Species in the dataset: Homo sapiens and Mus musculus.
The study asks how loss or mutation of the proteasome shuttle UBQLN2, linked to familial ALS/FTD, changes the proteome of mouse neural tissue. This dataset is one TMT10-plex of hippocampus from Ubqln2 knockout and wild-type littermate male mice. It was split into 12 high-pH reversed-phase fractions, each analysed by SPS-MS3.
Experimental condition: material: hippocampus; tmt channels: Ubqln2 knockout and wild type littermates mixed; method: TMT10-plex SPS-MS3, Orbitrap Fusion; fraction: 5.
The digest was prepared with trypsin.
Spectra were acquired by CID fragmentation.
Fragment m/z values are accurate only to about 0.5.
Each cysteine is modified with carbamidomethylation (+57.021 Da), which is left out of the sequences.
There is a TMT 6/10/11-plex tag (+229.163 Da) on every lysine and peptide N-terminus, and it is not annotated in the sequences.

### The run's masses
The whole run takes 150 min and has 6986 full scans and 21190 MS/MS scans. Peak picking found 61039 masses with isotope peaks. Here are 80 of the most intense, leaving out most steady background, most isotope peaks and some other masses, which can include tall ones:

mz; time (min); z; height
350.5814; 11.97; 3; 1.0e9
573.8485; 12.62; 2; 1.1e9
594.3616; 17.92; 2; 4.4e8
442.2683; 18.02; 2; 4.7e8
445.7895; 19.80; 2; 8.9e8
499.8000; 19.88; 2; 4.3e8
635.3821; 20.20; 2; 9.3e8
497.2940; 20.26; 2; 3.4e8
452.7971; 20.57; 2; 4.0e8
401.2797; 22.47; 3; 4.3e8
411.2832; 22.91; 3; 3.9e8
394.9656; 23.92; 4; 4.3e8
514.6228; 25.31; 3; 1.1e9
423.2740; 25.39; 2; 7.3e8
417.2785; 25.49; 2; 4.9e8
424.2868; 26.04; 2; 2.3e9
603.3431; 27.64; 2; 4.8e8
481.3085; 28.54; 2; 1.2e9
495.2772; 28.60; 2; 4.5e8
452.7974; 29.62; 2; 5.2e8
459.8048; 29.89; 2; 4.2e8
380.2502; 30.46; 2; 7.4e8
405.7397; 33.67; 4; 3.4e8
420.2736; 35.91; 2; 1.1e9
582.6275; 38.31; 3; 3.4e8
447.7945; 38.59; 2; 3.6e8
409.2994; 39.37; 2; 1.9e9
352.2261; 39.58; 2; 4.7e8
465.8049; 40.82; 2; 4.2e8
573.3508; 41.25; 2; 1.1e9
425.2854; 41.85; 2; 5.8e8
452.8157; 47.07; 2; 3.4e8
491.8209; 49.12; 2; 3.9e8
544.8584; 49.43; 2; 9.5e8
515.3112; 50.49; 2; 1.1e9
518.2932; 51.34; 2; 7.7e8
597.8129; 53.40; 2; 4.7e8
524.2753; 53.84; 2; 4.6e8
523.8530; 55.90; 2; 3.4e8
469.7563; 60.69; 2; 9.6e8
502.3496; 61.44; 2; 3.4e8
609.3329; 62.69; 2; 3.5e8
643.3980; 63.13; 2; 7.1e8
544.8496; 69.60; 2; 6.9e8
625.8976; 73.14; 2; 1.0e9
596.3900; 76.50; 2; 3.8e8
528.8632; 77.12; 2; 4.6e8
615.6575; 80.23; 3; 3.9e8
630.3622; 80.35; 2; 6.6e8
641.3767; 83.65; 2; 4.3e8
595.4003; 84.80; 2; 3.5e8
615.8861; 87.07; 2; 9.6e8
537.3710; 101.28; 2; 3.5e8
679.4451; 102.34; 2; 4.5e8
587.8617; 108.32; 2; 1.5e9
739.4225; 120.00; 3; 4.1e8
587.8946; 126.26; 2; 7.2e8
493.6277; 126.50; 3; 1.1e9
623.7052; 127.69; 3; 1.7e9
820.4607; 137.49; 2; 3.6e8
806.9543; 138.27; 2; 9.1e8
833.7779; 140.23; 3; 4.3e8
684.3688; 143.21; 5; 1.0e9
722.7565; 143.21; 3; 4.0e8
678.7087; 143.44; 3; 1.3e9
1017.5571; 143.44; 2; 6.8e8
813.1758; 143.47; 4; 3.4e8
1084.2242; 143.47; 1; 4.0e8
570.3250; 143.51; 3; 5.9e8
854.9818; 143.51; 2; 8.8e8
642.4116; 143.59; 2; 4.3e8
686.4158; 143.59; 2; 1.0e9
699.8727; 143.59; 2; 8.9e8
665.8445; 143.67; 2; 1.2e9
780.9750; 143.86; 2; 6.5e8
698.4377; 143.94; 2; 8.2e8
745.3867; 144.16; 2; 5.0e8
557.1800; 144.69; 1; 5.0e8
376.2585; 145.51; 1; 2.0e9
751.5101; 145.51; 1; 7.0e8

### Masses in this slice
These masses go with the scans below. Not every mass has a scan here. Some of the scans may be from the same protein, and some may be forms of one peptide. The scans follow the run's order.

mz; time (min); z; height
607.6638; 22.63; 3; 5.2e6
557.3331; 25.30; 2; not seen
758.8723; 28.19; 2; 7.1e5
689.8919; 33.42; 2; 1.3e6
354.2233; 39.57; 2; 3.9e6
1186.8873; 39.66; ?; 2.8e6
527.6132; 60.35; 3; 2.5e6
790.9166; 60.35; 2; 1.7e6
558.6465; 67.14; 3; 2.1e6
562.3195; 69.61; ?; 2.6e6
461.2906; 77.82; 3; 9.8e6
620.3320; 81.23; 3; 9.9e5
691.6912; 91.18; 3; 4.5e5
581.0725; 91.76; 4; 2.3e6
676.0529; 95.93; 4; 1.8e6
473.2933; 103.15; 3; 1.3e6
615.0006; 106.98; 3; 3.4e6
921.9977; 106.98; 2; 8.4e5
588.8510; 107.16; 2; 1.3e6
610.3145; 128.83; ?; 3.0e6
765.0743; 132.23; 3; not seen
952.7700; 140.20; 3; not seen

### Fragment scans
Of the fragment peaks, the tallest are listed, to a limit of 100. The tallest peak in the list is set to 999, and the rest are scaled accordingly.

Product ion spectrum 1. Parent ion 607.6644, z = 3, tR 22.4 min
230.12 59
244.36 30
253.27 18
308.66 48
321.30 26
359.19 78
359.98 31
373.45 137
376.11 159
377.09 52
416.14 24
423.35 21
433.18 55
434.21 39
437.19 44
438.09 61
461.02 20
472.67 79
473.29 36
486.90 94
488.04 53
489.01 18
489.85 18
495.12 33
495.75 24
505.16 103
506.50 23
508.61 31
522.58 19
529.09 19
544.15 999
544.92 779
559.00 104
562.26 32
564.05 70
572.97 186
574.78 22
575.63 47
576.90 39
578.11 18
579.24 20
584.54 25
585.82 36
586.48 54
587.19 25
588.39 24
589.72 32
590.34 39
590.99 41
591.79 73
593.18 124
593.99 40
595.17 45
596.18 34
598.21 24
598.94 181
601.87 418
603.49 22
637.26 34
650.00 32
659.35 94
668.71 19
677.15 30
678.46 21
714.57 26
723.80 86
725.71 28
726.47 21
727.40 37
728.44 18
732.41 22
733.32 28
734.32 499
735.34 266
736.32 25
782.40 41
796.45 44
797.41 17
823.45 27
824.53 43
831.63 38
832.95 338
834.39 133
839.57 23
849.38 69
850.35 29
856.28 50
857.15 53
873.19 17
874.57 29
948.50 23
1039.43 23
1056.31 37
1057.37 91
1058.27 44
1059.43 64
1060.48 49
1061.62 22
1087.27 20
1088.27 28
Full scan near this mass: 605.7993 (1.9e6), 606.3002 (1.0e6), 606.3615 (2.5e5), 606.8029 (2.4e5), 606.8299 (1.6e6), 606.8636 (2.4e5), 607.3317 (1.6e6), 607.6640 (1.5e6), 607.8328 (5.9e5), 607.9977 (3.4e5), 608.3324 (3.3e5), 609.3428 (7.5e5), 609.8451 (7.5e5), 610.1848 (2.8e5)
Peaks accounted for: 373.45 b4^2 | 376.11 y1 | 377.09 y1 iso1 | 486.90 b6^2 | 505.16 y2 | 544.15 b7^2 | 572.97 b8^2 | 598.21 b3-H2O | 601.87 parent-H2O^3 | 723.80 b11^2 | 734.32 y5 | 735.34 y5 iso1 | 849.38 y6 | 850.35 y6 iso1 | 856.28 b5-NH3
Top hit: TREEQVDGATEK (confident, 99%)
From: Dystonin (Dst, Q91ZU6)

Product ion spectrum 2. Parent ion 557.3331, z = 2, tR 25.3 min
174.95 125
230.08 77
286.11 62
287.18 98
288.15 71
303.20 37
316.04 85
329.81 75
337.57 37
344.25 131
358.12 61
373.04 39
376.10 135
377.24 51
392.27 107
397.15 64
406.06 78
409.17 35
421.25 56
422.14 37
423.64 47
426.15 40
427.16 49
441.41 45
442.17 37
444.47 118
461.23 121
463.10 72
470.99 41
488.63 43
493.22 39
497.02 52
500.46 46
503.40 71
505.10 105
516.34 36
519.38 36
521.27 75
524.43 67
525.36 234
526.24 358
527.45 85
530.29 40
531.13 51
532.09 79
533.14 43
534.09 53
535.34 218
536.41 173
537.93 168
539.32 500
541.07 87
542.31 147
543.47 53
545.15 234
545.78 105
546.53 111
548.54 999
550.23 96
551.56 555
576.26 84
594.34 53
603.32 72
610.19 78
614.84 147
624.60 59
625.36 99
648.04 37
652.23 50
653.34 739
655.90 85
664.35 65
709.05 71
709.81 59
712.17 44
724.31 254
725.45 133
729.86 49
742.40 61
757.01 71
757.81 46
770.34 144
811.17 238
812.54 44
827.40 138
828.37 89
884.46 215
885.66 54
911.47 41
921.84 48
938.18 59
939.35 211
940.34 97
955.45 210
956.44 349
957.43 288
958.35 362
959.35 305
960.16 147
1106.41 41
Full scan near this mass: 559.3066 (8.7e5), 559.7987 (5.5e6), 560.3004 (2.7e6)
Peaks accounted for: 174.95 y1 | 286.11 y2-NH3 | 287.18 b1 | 303.20 y2 | 316.04 a2 | 344.25 b2 | 373.04 y3-NH3 | 461.23 y4 | 526.24 a4 | 548.54 parent-H2O^2 | 625.36 a5 | 653.34 b5 | 724.31 b6 | 725.45 b6 iso1 | 770.34 y7 | 827.40 y8 | 828.37 y8 iso1 | 911.47 a8 | 939.35 b8 | 940.34 b8 iso1
Top hit: GGPLVASQR (confident, 98%)
From: Ubiquinone biosynthesis monooxygenase COQ6, mitochondrial (Coq6, Q8R1S0)

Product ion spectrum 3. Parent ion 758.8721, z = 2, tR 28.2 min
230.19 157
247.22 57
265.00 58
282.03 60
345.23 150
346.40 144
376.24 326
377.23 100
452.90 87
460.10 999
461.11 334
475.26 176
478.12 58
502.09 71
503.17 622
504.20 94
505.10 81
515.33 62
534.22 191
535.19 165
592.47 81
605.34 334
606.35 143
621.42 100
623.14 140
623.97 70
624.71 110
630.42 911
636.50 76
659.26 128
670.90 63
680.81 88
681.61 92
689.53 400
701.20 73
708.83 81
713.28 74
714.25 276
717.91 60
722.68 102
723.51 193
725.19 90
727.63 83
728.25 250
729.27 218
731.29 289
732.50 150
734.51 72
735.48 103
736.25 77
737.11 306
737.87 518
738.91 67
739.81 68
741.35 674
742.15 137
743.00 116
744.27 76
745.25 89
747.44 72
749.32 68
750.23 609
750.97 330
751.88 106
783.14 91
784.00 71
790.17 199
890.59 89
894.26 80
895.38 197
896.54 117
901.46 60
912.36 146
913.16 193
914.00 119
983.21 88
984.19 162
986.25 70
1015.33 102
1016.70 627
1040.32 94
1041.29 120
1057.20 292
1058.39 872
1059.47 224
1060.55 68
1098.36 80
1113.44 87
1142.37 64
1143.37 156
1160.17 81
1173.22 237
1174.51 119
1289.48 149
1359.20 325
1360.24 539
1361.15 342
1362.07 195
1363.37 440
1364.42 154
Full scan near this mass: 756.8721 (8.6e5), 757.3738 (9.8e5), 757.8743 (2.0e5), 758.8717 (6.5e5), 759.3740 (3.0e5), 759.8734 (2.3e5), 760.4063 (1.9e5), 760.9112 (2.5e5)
Peaks accounted for: 345.23 b1 | 376.24 y1 | 377.23 y1 iso1 | 460.10 b2 | 461.11 b2 iso1 | 534.22 y3 | 605.34 y4 | 606.35 y4 iso1 | 623.14 b3 | 623.97 b3 iso1 | 734.51 y5 | 750.23 parent-H2O^2 | 783.14 b4 | 912.36 b5 | 983.21 b6 | 1040.32 b7
Top hit: DDYCEAGTK (probable, 90%)
From: Leucine-rich repeat transmembrane protein FLRT2 (Flrt2, Q8BLU0)

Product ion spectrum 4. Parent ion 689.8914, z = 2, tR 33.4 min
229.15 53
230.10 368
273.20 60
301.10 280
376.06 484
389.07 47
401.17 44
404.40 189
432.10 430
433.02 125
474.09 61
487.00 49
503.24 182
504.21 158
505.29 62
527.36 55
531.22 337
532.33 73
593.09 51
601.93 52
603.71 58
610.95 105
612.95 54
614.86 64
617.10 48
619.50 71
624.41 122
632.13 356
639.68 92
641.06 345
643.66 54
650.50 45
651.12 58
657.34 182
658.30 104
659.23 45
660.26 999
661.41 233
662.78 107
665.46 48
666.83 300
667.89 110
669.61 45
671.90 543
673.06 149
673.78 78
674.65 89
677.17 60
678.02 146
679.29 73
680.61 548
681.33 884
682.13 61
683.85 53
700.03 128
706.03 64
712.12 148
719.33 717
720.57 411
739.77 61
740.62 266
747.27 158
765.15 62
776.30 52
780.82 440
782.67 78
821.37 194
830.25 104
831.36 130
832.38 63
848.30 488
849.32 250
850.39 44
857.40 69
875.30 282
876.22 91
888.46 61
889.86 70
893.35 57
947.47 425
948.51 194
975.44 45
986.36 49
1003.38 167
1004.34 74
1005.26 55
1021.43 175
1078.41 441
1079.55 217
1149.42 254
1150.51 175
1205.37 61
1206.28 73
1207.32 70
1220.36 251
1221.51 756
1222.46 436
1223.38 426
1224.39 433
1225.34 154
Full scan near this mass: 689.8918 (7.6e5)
Peaks accounted for: 273.20 a1 | 301.10 b1 | 376.06 y1 | 432.10 b2 | 433.02 b2 iso1 | 474.09 y6^2 | 503.24 a3 | 504.21 y2 | 505.29 y2 iso1 | 531.22 b3 | 532.33 b3 iso1 | 632.13 y3 | 660.26 b4 | 661.41 b4 iso1 | 680.61 parent-H2O^2 | 719.33 y4 | 747.27 b5 | 831.36 y5-NH3 | 832.38 y5-NH3 iso1 | 848.30 y5 | 849.32 y5 iso1 | 857.40 b6-H2O | 875.30 b6 | 876.22 b6 iso1 | 947.47 y6 | 948.51 y6 iso1 | 986.36 b7-NH3 | 1003.38 b7 | 1004.34 b7 iso1 | 1078.41 y7 | 1079.55 y7 iso1
Top hit: AMVESQQK (confident, 99%)
From: Dystonin (Dst, Q91ZU6)

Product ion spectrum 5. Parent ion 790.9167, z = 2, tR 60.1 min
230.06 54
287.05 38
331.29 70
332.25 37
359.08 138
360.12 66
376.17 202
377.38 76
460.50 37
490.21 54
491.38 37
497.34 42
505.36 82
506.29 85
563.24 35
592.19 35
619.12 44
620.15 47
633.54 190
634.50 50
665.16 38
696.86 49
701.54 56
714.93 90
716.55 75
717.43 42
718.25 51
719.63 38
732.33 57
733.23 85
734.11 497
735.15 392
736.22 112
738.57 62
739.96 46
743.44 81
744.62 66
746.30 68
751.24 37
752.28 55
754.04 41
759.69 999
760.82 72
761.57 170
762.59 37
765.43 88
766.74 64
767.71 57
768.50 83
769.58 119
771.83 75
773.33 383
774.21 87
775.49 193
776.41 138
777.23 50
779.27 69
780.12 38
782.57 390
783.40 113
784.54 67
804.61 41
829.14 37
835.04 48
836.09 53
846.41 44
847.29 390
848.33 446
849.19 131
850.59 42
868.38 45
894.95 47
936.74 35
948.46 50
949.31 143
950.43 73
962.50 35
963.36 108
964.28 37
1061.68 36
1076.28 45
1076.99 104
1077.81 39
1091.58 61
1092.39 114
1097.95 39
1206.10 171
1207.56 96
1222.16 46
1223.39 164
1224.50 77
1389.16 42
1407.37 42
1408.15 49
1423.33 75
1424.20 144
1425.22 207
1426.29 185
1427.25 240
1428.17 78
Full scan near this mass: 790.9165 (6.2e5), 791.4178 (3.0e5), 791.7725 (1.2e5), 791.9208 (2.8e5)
Peaks accounted for: 359.08 b1 | 376.17 y1 | 490.21 b2 | 505.36 y2 | 619.12 b3 | 633.54 y3 | 634.50 y3 iso1 | 734.11 b4 | 746.30 y4 | 847.29 y5 | 948.46 b6 | 962.50 y6 | 1076.28 b7 | 1091.58 y7
Top hit: EMEDTIQEK (confident, 99%)
From: Dystonin (Dst, Q91ZU6)

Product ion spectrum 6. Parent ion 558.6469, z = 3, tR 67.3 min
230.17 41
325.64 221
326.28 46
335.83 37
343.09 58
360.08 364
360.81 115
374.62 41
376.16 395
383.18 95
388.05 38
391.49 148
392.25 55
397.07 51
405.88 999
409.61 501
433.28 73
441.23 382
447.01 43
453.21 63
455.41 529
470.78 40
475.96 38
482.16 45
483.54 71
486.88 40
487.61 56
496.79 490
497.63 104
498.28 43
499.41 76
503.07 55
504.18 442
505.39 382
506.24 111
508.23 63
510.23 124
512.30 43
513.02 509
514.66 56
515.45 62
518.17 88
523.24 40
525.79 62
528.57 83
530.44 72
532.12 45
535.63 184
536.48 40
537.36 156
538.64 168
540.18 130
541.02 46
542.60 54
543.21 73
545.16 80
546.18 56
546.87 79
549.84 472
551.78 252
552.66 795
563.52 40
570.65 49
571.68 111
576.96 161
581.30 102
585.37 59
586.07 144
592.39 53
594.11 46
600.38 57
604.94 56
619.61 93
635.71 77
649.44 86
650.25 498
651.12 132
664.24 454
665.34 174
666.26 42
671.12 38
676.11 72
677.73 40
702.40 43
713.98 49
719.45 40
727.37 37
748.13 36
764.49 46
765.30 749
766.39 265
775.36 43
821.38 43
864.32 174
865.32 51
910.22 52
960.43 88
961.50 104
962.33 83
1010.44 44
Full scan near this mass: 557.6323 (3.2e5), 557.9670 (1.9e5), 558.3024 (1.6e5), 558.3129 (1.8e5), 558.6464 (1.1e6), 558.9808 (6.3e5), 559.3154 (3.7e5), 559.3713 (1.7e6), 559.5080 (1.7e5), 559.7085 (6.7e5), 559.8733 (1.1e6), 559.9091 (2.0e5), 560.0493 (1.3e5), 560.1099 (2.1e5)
Peaks accounted for: 325.64 b4^2 | 343.09 b1 | 376.16 y1 | 383.18 y4^2 | 405.88 b5^2 | 455.41 b6^2 | 496.79 b7-H2O^2 | 504.18 y2 | 513.02 y6^2 | 552.66 parent-H2O^3 | 581.30 y7^2 | 586.07 b8^2 | 650.25 b4 | 651.12 b4 iso1 | 664.24 y3 | 665.34 y3 iso1 | 765.30 y4 | 766.39 y4 iso1 | 864.32 y5 | 865.32 y5 iso1 | 1010.44 b7
Top hit: LGIHCVTCQK (confident, 99%)
From: Serine/threonine-protein kinase BRSK2 (Brsk2, Q69Z98)

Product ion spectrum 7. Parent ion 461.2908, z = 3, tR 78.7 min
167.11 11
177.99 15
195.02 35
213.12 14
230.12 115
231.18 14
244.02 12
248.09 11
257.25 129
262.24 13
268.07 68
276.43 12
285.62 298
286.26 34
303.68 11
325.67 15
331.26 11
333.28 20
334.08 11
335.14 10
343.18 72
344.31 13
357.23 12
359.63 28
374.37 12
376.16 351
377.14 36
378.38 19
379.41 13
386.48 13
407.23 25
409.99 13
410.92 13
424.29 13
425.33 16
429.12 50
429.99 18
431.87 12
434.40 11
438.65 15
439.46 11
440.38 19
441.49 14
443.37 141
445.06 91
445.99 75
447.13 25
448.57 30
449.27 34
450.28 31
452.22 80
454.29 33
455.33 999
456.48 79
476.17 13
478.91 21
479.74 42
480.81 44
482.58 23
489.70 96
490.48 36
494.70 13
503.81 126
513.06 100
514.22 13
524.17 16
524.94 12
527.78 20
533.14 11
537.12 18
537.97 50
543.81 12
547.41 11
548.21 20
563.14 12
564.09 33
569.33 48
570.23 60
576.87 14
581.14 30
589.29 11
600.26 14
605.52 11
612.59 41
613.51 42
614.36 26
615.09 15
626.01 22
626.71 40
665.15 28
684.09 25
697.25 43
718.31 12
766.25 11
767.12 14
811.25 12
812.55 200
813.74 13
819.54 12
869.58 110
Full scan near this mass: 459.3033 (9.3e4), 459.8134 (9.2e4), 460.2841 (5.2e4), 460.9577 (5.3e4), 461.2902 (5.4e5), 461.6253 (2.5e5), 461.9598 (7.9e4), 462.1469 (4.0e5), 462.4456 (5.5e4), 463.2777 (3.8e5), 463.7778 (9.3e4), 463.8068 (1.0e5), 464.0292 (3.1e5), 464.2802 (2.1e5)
Peaks accounted for: 257.25 y2^2 | 285.62 y3^2 or b3^2 | 376.16 y1 | 377.14 y1 iso1 | 455.33 parent-H2O^3 | 503.81 b8^2 | 513.06 y2 | 514.22 y2 iso1 | 569.33 b3 | 570.23 y3 | 697.25 b5 | 812.55 b6 | 813.74 b6 iso1 | 869.58 b7
Top hit: LLIGADGHK (confident, 99%)
From: Ubiquinone biosynthesis monooxygenase COQ6, mitochondrial (Coq6, Q8R1S0)

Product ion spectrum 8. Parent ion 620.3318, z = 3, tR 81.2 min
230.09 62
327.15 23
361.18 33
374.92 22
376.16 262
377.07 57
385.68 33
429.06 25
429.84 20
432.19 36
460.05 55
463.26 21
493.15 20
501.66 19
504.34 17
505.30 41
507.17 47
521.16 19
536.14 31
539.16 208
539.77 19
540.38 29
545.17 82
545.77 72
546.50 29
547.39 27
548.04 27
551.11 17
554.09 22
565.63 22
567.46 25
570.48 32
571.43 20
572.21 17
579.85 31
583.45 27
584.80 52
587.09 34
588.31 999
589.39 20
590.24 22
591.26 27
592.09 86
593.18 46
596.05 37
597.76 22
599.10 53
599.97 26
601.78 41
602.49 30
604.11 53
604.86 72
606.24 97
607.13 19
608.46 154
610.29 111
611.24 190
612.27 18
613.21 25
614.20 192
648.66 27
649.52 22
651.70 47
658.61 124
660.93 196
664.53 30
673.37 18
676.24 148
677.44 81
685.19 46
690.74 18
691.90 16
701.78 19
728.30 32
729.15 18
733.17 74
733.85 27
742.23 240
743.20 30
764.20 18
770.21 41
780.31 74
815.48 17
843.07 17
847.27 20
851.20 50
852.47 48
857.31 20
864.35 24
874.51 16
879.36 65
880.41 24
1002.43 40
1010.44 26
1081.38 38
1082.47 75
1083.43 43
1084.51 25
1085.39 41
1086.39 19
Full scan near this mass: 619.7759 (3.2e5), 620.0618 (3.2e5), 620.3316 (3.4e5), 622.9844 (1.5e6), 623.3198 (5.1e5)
Peaks accounted for: 376.16 y1 | 377.07 y1 iso1 | 539.16 y2 | 545.17 b8^2 or b3-H2O | 592.09 y8^2 or y3-H2O | 610.29 y3 | 614.20 parent-H2O^3 | 660.93 b10^2 | 676.24 b4 | 677.44 b4 iso1 | 742.23 b11^2 | 770.21 y4 | 1002.43 b7
Top hit: VM(ox)SLPTQSCAYK (confident, 99%)
From: Syntaxin-binding protein 5 (Stxbp5, Q8K400)

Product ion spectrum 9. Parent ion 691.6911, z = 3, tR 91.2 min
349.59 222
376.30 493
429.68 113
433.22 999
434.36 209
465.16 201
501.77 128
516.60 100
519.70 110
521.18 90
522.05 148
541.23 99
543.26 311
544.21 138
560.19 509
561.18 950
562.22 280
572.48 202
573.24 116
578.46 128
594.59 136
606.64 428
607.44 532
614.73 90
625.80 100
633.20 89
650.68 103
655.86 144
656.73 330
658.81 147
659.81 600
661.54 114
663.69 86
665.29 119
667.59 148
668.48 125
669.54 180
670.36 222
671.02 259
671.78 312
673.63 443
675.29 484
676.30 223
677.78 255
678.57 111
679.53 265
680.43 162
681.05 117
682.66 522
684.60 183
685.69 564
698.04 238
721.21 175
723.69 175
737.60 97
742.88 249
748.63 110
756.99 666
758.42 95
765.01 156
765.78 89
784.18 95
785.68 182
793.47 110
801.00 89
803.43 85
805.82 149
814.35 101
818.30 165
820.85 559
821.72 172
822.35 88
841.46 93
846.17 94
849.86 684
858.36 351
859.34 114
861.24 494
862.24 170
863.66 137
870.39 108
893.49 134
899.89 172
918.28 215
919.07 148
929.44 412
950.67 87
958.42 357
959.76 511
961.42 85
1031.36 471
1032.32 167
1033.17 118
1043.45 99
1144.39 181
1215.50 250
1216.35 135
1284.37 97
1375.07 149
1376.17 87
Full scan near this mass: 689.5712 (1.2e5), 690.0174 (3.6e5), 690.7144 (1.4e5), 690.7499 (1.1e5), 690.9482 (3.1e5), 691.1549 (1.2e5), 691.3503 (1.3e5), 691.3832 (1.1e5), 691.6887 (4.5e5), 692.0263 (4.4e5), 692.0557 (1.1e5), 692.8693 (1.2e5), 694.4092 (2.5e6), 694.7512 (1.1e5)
Peaks accounted for: 376.30 y1 | 433.22 y2 | 434.36 y2 iso1 | 522.05 y7^2 | 543.26 y3-H2O or b3-NH3 | 560.19 b3 | 561.18 y3 | 562.22 y3 iso1 | 578.46 y8^2 | 606.64 y9^2 | 685.69 parent-H2O^3 | 756.99 b11^2 | 820.85 b12^2 | 849.86 b13^2 | 858.36 y5 | 859.34 y5 iso1 | 861.24 b5 | 862.24 b5 iso1 | 918.28 b6 | 929.44 y6 | 1031.36 b7 | 1032.32 b7 iso1 | 1144.39 b8 | 1215.50 b9 | 1216.35 b9 iso1
Top hit: QSDWDGIIACHQGK (confident, 99%)
From: WD repeat domain 36 (Wdr36, Q3TAQ9)

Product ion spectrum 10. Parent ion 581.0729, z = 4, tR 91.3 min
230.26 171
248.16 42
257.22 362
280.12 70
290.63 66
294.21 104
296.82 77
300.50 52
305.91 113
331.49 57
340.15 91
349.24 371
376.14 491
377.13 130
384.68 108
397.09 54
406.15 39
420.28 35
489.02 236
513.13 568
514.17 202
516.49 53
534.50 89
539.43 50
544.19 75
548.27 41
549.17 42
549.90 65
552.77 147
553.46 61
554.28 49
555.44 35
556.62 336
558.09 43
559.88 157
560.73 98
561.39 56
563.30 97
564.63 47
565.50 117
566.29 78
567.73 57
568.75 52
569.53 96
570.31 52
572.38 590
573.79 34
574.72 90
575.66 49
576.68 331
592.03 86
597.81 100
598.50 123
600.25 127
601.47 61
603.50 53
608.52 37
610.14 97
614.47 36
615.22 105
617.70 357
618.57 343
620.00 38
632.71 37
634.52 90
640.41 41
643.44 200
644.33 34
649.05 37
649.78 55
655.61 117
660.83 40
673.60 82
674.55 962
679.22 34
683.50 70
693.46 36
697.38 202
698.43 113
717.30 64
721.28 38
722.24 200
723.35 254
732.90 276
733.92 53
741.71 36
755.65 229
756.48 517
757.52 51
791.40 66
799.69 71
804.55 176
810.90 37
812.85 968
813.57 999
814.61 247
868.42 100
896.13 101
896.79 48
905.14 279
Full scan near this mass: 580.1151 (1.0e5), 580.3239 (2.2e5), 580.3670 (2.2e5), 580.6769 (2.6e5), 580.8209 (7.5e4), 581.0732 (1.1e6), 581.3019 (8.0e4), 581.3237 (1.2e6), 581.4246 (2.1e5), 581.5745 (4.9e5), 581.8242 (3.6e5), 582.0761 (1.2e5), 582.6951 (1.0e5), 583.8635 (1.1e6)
Peaks accounted for: 257.22 y2^2 | 294.21 b1^2 | 349.24 y4^2 | 376.14 y1 | 377.13 y1 iso1 | 513.13 y2 | 514.17 y2 iso1 | 576.68 parent-H2O^4 | 600.25 y3 | 617.70 b6^2 | 674.55 b7^2 | 697.38 y4 | 698.43 y4 iso1 | 812.85 b9^2 | 905.14 b11^2
Top hit: KPNCFELYNPSHK (confident, 99%)
From: Cytohesin-3 (Cyth3, O08967)

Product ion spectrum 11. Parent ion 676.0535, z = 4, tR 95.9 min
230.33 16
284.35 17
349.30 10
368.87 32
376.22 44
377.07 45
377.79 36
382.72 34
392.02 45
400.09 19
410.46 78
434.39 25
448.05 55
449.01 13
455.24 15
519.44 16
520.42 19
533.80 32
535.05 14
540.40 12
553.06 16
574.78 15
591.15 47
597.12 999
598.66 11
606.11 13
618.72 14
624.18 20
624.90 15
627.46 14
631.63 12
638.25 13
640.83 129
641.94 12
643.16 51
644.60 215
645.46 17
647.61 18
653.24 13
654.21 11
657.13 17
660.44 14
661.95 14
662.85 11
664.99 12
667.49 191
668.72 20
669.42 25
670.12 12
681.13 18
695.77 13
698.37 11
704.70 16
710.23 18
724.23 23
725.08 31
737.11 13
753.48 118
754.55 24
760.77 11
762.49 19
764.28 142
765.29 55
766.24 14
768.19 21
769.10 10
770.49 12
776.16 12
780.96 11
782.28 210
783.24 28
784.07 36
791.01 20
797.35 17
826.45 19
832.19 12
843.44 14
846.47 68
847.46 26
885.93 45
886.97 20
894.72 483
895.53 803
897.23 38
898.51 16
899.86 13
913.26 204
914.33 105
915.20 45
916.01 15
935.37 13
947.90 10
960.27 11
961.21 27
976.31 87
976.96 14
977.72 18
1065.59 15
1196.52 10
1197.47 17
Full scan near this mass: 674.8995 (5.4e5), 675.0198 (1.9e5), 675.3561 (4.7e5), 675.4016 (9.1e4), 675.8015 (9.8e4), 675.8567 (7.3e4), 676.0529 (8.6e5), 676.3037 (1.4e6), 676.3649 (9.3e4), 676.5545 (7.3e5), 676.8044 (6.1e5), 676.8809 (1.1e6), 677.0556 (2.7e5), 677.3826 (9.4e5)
Peaks accounted for: 597.12 y15^3 | 624.18 b3 | 640.83 y16^3 | 667.49 y11^2 | 753.48 y13^2 | 764.28 b5-H2O | 765.29 b5-H2O iso1 | 782.28 b5 | 783.24 b5 iso1 | 846.47 y14^2 | 885.93 y15-H2O^2 | 894.72 y15^2 | 913.26 b6 | 914.33 b6 iso1
Top hit: YCAGTMPWGNPGDHHDFEPQR (confident, 99%)
From: Diacylglycerol kinase iota (Dgki, D3YWQ0)

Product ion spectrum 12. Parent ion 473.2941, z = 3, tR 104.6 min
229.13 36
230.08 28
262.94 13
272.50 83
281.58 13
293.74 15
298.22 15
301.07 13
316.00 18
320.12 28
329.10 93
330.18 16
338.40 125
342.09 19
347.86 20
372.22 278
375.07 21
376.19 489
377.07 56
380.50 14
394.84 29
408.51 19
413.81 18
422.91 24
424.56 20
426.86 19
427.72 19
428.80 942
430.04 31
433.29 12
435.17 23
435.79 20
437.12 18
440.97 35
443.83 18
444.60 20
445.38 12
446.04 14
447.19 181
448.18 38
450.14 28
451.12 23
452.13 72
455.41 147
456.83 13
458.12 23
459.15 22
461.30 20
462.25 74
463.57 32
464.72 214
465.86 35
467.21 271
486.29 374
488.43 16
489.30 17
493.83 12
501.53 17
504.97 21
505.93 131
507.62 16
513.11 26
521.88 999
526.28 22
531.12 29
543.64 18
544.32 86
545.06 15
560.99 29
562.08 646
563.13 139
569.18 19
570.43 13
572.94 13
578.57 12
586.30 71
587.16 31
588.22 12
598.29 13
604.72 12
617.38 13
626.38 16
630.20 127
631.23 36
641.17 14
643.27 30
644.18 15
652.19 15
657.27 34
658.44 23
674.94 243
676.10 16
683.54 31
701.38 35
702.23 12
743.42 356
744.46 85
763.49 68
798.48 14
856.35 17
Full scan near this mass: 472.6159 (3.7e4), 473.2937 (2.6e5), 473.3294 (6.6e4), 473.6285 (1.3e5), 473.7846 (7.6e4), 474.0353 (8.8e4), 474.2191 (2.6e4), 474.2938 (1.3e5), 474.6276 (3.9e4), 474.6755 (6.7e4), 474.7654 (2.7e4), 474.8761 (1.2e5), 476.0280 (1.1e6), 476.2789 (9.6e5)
Peaks accounted for: 329.10 y4-H2O^2 | 338.40 y4^2 | 372.22 b5^2 | 376.19 y1 | 377.07 y1 iso1 | 394.84 y5^2 | 428.80 b6^2 | 447.19 y2 | 448.18 y2 iso1 | 467.21 parent-H2O^3 | 486.29 b7^2 | 521.88 b8^2 | 531.12 b3 | 544.32 y8^2 | 562.08 y3 | 563.13 y3 iso1 | 630.20 b4 | 631.23 b4 iso1 | 743.42 b5 | 744.46 b5 iso1
Top hit: TAEVLLDAK (confident, 98%)
From: Dystonin (Dst, Q91ZU6)

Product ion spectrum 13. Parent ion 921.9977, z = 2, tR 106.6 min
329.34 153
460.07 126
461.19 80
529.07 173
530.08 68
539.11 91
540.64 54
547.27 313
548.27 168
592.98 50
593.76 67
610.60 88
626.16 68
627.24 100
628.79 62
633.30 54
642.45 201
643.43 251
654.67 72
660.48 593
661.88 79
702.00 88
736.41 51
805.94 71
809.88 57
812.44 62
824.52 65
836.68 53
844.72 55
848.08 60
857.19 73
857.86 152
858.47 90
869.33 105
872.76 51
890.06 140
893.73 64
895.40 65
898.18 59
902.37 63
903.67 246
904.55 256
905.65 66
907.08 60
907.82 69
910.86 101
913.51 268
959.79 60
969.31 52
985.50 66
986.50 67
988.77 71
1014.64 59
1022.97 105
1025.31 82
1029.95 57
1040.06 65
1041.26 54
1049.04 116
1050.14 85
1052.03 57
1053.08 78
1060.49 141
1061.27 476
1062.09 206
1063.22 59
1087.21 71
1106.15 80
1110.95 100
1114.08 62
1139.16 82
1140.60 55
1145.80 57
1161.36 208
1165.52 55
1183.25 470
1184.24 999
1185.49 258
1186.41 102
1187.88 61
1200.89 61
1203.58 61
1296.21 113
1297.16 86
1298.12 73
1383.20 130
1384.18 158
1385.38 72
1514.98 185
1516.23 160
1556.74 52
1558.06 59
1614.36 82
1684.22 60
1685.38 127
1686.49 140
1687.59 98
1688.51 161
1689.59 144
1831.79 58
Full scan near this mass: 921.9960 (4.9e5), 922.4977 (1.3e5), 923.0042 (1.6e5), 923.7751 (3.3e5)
Relative to scan 8, the neutral mass is about 15.99 Da lighter. Recurring here: that scan's y3. Shifted by that mass: that scan's b4 to 660.48, b7 to 986.50.
Peaks accounted for: 329.34 b1 | 547.27 b3 | 610.60 y3 | 642.45 b4-H2O | 660.48 b4 | 858.47 b6 | 985.50 y6 | 986.50 b7 | 1183.25 y8 | 1514.98 y11
Top hit: VMSLPTQSCAYK (confident, 99%)
From: Syntaxin-binding protein 5 (Stxbp5, Q8K400)

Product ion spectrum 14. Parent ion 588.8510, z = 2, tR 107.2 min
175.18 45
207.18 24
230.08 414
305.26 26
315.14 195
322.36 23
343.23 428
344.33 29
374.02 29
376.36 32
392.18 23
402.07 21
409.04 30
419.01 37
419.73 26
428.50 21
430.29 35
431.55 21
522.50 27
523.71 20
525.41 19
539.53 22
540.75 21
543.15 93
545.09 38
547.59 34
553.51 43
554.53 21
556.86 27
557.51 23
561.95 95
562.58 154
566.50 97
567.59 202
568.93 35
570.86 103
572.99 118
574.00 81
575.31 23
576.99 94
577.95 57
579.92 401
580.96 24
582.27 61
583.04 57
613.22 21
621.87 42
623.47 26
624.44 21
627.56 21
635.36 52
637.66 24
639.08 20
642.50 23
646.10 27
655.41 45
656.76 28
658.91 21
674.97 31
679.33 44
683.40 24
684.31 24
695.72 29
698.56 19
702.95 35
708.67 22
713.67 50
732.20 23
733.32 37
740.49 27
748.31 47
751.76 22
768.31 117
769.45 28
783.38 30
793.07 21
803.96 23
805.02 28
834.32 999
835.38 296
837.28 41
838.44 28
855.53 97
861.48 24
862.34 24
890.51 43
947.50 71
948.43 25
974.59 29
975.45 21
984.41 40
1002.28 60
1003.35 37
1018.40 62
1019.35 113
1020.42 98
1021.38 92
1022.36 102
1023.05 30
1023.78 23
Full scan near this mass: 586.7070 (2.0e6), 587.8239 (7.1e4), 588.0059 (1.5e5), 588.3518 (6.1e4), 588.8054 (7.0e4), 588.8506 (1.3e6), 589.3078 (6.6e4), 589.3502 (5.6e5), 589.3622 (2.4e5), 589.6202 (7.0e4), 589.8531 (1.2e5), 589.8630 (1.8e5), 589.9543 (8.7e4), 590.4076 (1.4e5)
Peaks accounted for: 315.14 a1 | 343.23 b1 | 409.04 y3 | 579.92 parent-H2O^2 | 655.41 b4 | 768.31 b5 | 769.45 b5 iso1 | 834.32 y7 | 835.38 y7 iso1 | 855.53 b6 | 984.41 b7-H2O
Top hit: LPNTLSFR (probable, 95%)
From: Serine/threonine-protein kinase Nek6 (Nek6, Q9ES70)

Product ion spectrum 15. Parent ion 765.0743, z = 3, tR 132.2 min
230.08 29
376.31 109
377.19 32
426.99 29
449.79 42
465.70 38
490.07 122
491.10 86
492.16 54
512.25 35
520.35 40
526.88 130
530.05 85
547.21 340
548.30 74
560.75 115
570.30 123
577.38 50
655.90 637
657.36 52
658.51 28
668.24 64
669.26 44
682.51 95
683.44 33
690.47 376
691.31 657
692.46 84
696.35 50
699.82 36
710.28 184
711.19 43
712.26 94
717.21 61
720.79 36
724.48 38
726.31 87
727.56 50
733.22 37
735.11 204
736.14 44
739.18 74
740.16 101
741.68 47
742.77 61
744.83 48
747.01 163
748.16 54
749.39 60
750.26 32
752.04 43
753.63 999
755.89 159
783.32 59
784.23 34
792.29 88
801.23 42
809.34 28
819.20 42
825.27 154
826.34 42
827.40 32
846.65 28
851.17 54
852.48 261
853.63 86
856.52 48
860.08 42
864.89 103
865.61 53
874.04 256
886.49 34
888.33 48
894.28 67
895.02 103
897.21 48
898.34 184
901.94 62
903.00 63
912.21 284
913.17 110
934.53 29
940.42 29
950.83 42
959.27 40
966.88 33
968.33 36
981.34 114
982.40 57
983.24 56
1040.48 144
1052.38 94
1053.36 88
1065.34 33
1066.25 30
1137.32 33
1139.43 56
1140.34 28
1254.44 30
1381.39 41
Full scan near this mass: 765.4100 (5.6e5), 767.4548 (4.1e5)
Peaks accounted for: -
Top hit: unassigned

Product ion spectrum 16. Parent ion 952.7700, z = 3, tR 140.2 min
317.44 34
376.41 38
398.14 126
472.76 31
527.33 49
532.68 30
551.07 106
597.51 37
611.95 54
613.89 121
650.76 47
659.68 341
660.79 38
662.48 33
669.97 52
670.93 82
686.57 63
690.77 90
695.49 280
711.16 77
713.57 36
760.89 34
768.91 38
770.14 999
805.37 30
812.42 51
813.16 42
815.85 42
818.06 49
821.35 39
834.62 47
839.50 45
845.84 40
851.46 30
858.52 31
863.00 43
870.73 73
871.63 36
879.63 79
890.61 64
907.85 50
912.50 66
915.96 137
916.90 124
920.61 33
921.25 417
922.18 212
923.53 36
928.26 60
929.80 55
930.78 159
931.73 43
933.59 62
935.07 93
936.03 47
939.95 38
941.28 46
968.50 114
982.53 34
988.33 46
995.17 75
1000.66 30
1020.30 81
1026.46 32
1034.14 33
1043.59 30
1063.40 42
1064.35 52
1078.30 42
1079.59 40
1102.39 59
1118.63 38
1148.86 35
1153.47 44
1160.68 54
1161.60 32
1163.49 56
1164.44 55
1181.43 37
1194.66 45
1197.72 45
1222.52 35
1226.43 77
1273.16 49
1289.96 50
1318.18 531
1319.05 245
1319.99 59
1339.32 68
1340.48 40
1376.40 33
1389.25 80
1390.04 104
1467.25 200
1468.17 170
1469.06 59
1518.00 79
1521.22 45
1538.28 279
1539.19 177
Peaks accounted for: 527.33 b3 | 551.07 y4 | 613.89 b8^2 | 659.68 y11^2 | 695.49 y12^2 | 711.16 y5 | 770.14 b11^2 | 805.37 b5 | 815.85 y14^2 | 921.25 y7 | 922.18 y7 iso1 | 968.50 b15^2 | 1026.46 y17^2 | 1226.43 b8 | 1318.18 y11 | 1319.05 y11 iso1 | 1389.25 y12
Top hit: SPLYDNCFLQAPDGQPLCTCDR (confident, 99%)
From: Exonuclease 3'-5' domain-containing protein 2 (Exd2, Q8VEG4)

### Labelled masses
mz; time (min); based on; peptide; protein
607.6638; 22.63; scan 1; TREEQVDGATEK; Dst
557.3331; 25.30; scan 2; GGPLVASQR; Coq6
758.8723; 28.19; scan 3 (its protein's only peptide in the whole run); DDYCEAGTK; Flrt2 (rests on one peptide)
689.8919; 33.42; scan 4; AMVESQQK; Dst
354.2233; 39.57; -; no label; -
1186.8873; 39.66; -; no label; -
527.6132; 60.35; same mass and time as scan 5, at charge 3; EMEDTIQEK; Dst
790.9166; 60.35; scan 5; EMEDTIQEK; Dst
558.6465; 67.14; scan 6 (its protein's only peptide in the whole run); LGIHCVTCQK; Brsk2 (rests on one peptide)
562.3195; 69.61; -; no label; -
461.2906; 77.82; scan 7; LLIGADGHK; Coq6
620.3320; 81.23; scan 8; VM(ox)SLPTQSCAYK; Stxbp5
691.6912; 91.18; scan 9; QSDWDGIIACHQGK; Wdr36
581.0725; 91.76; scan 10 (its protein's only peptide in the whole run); KPNCFELYNPSHK; Cyth3 (rests on one peptide)
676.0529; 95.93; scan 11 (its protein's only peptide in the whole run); YCAGTMPWGNPGDHHDFEPQR; Dgki (rests on one peptide)
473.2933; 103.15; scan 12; TAEVLLDAK; Dst
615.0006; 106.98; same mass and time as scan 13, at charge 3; VMSLPTQSCAYK; Stxbp5
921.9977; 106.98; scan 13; VMSLPTQSCAYK; Stxbp5
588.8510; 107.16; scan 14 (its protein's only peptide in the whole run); LPNTLSFR; Nek6 (rests on one peptide)
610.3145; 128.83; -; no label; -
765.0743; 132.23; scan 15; no label; -
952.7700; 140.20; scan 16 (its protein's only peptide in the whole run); SPLYDNCFLQAPDGQPLCTCDR; Exd2 (rests on one peptide)

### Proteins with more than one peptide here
- Scans 1, 4, 5 and 12: 4 peptides of Dystonin (Dst, Q91ZU6). These scans cover residues 1373-1380, 4040-4048, 4286-4294 and 5202-5213 of its 7393 residues.
- Scans 2 and 7: 2 peptides of Ubiquinone biosynthesis monooxygenase COQ6, mitochondrial (Coq6, Q8R1S0). These scans cover residues 26-34 and 211-219 of its 476 residues.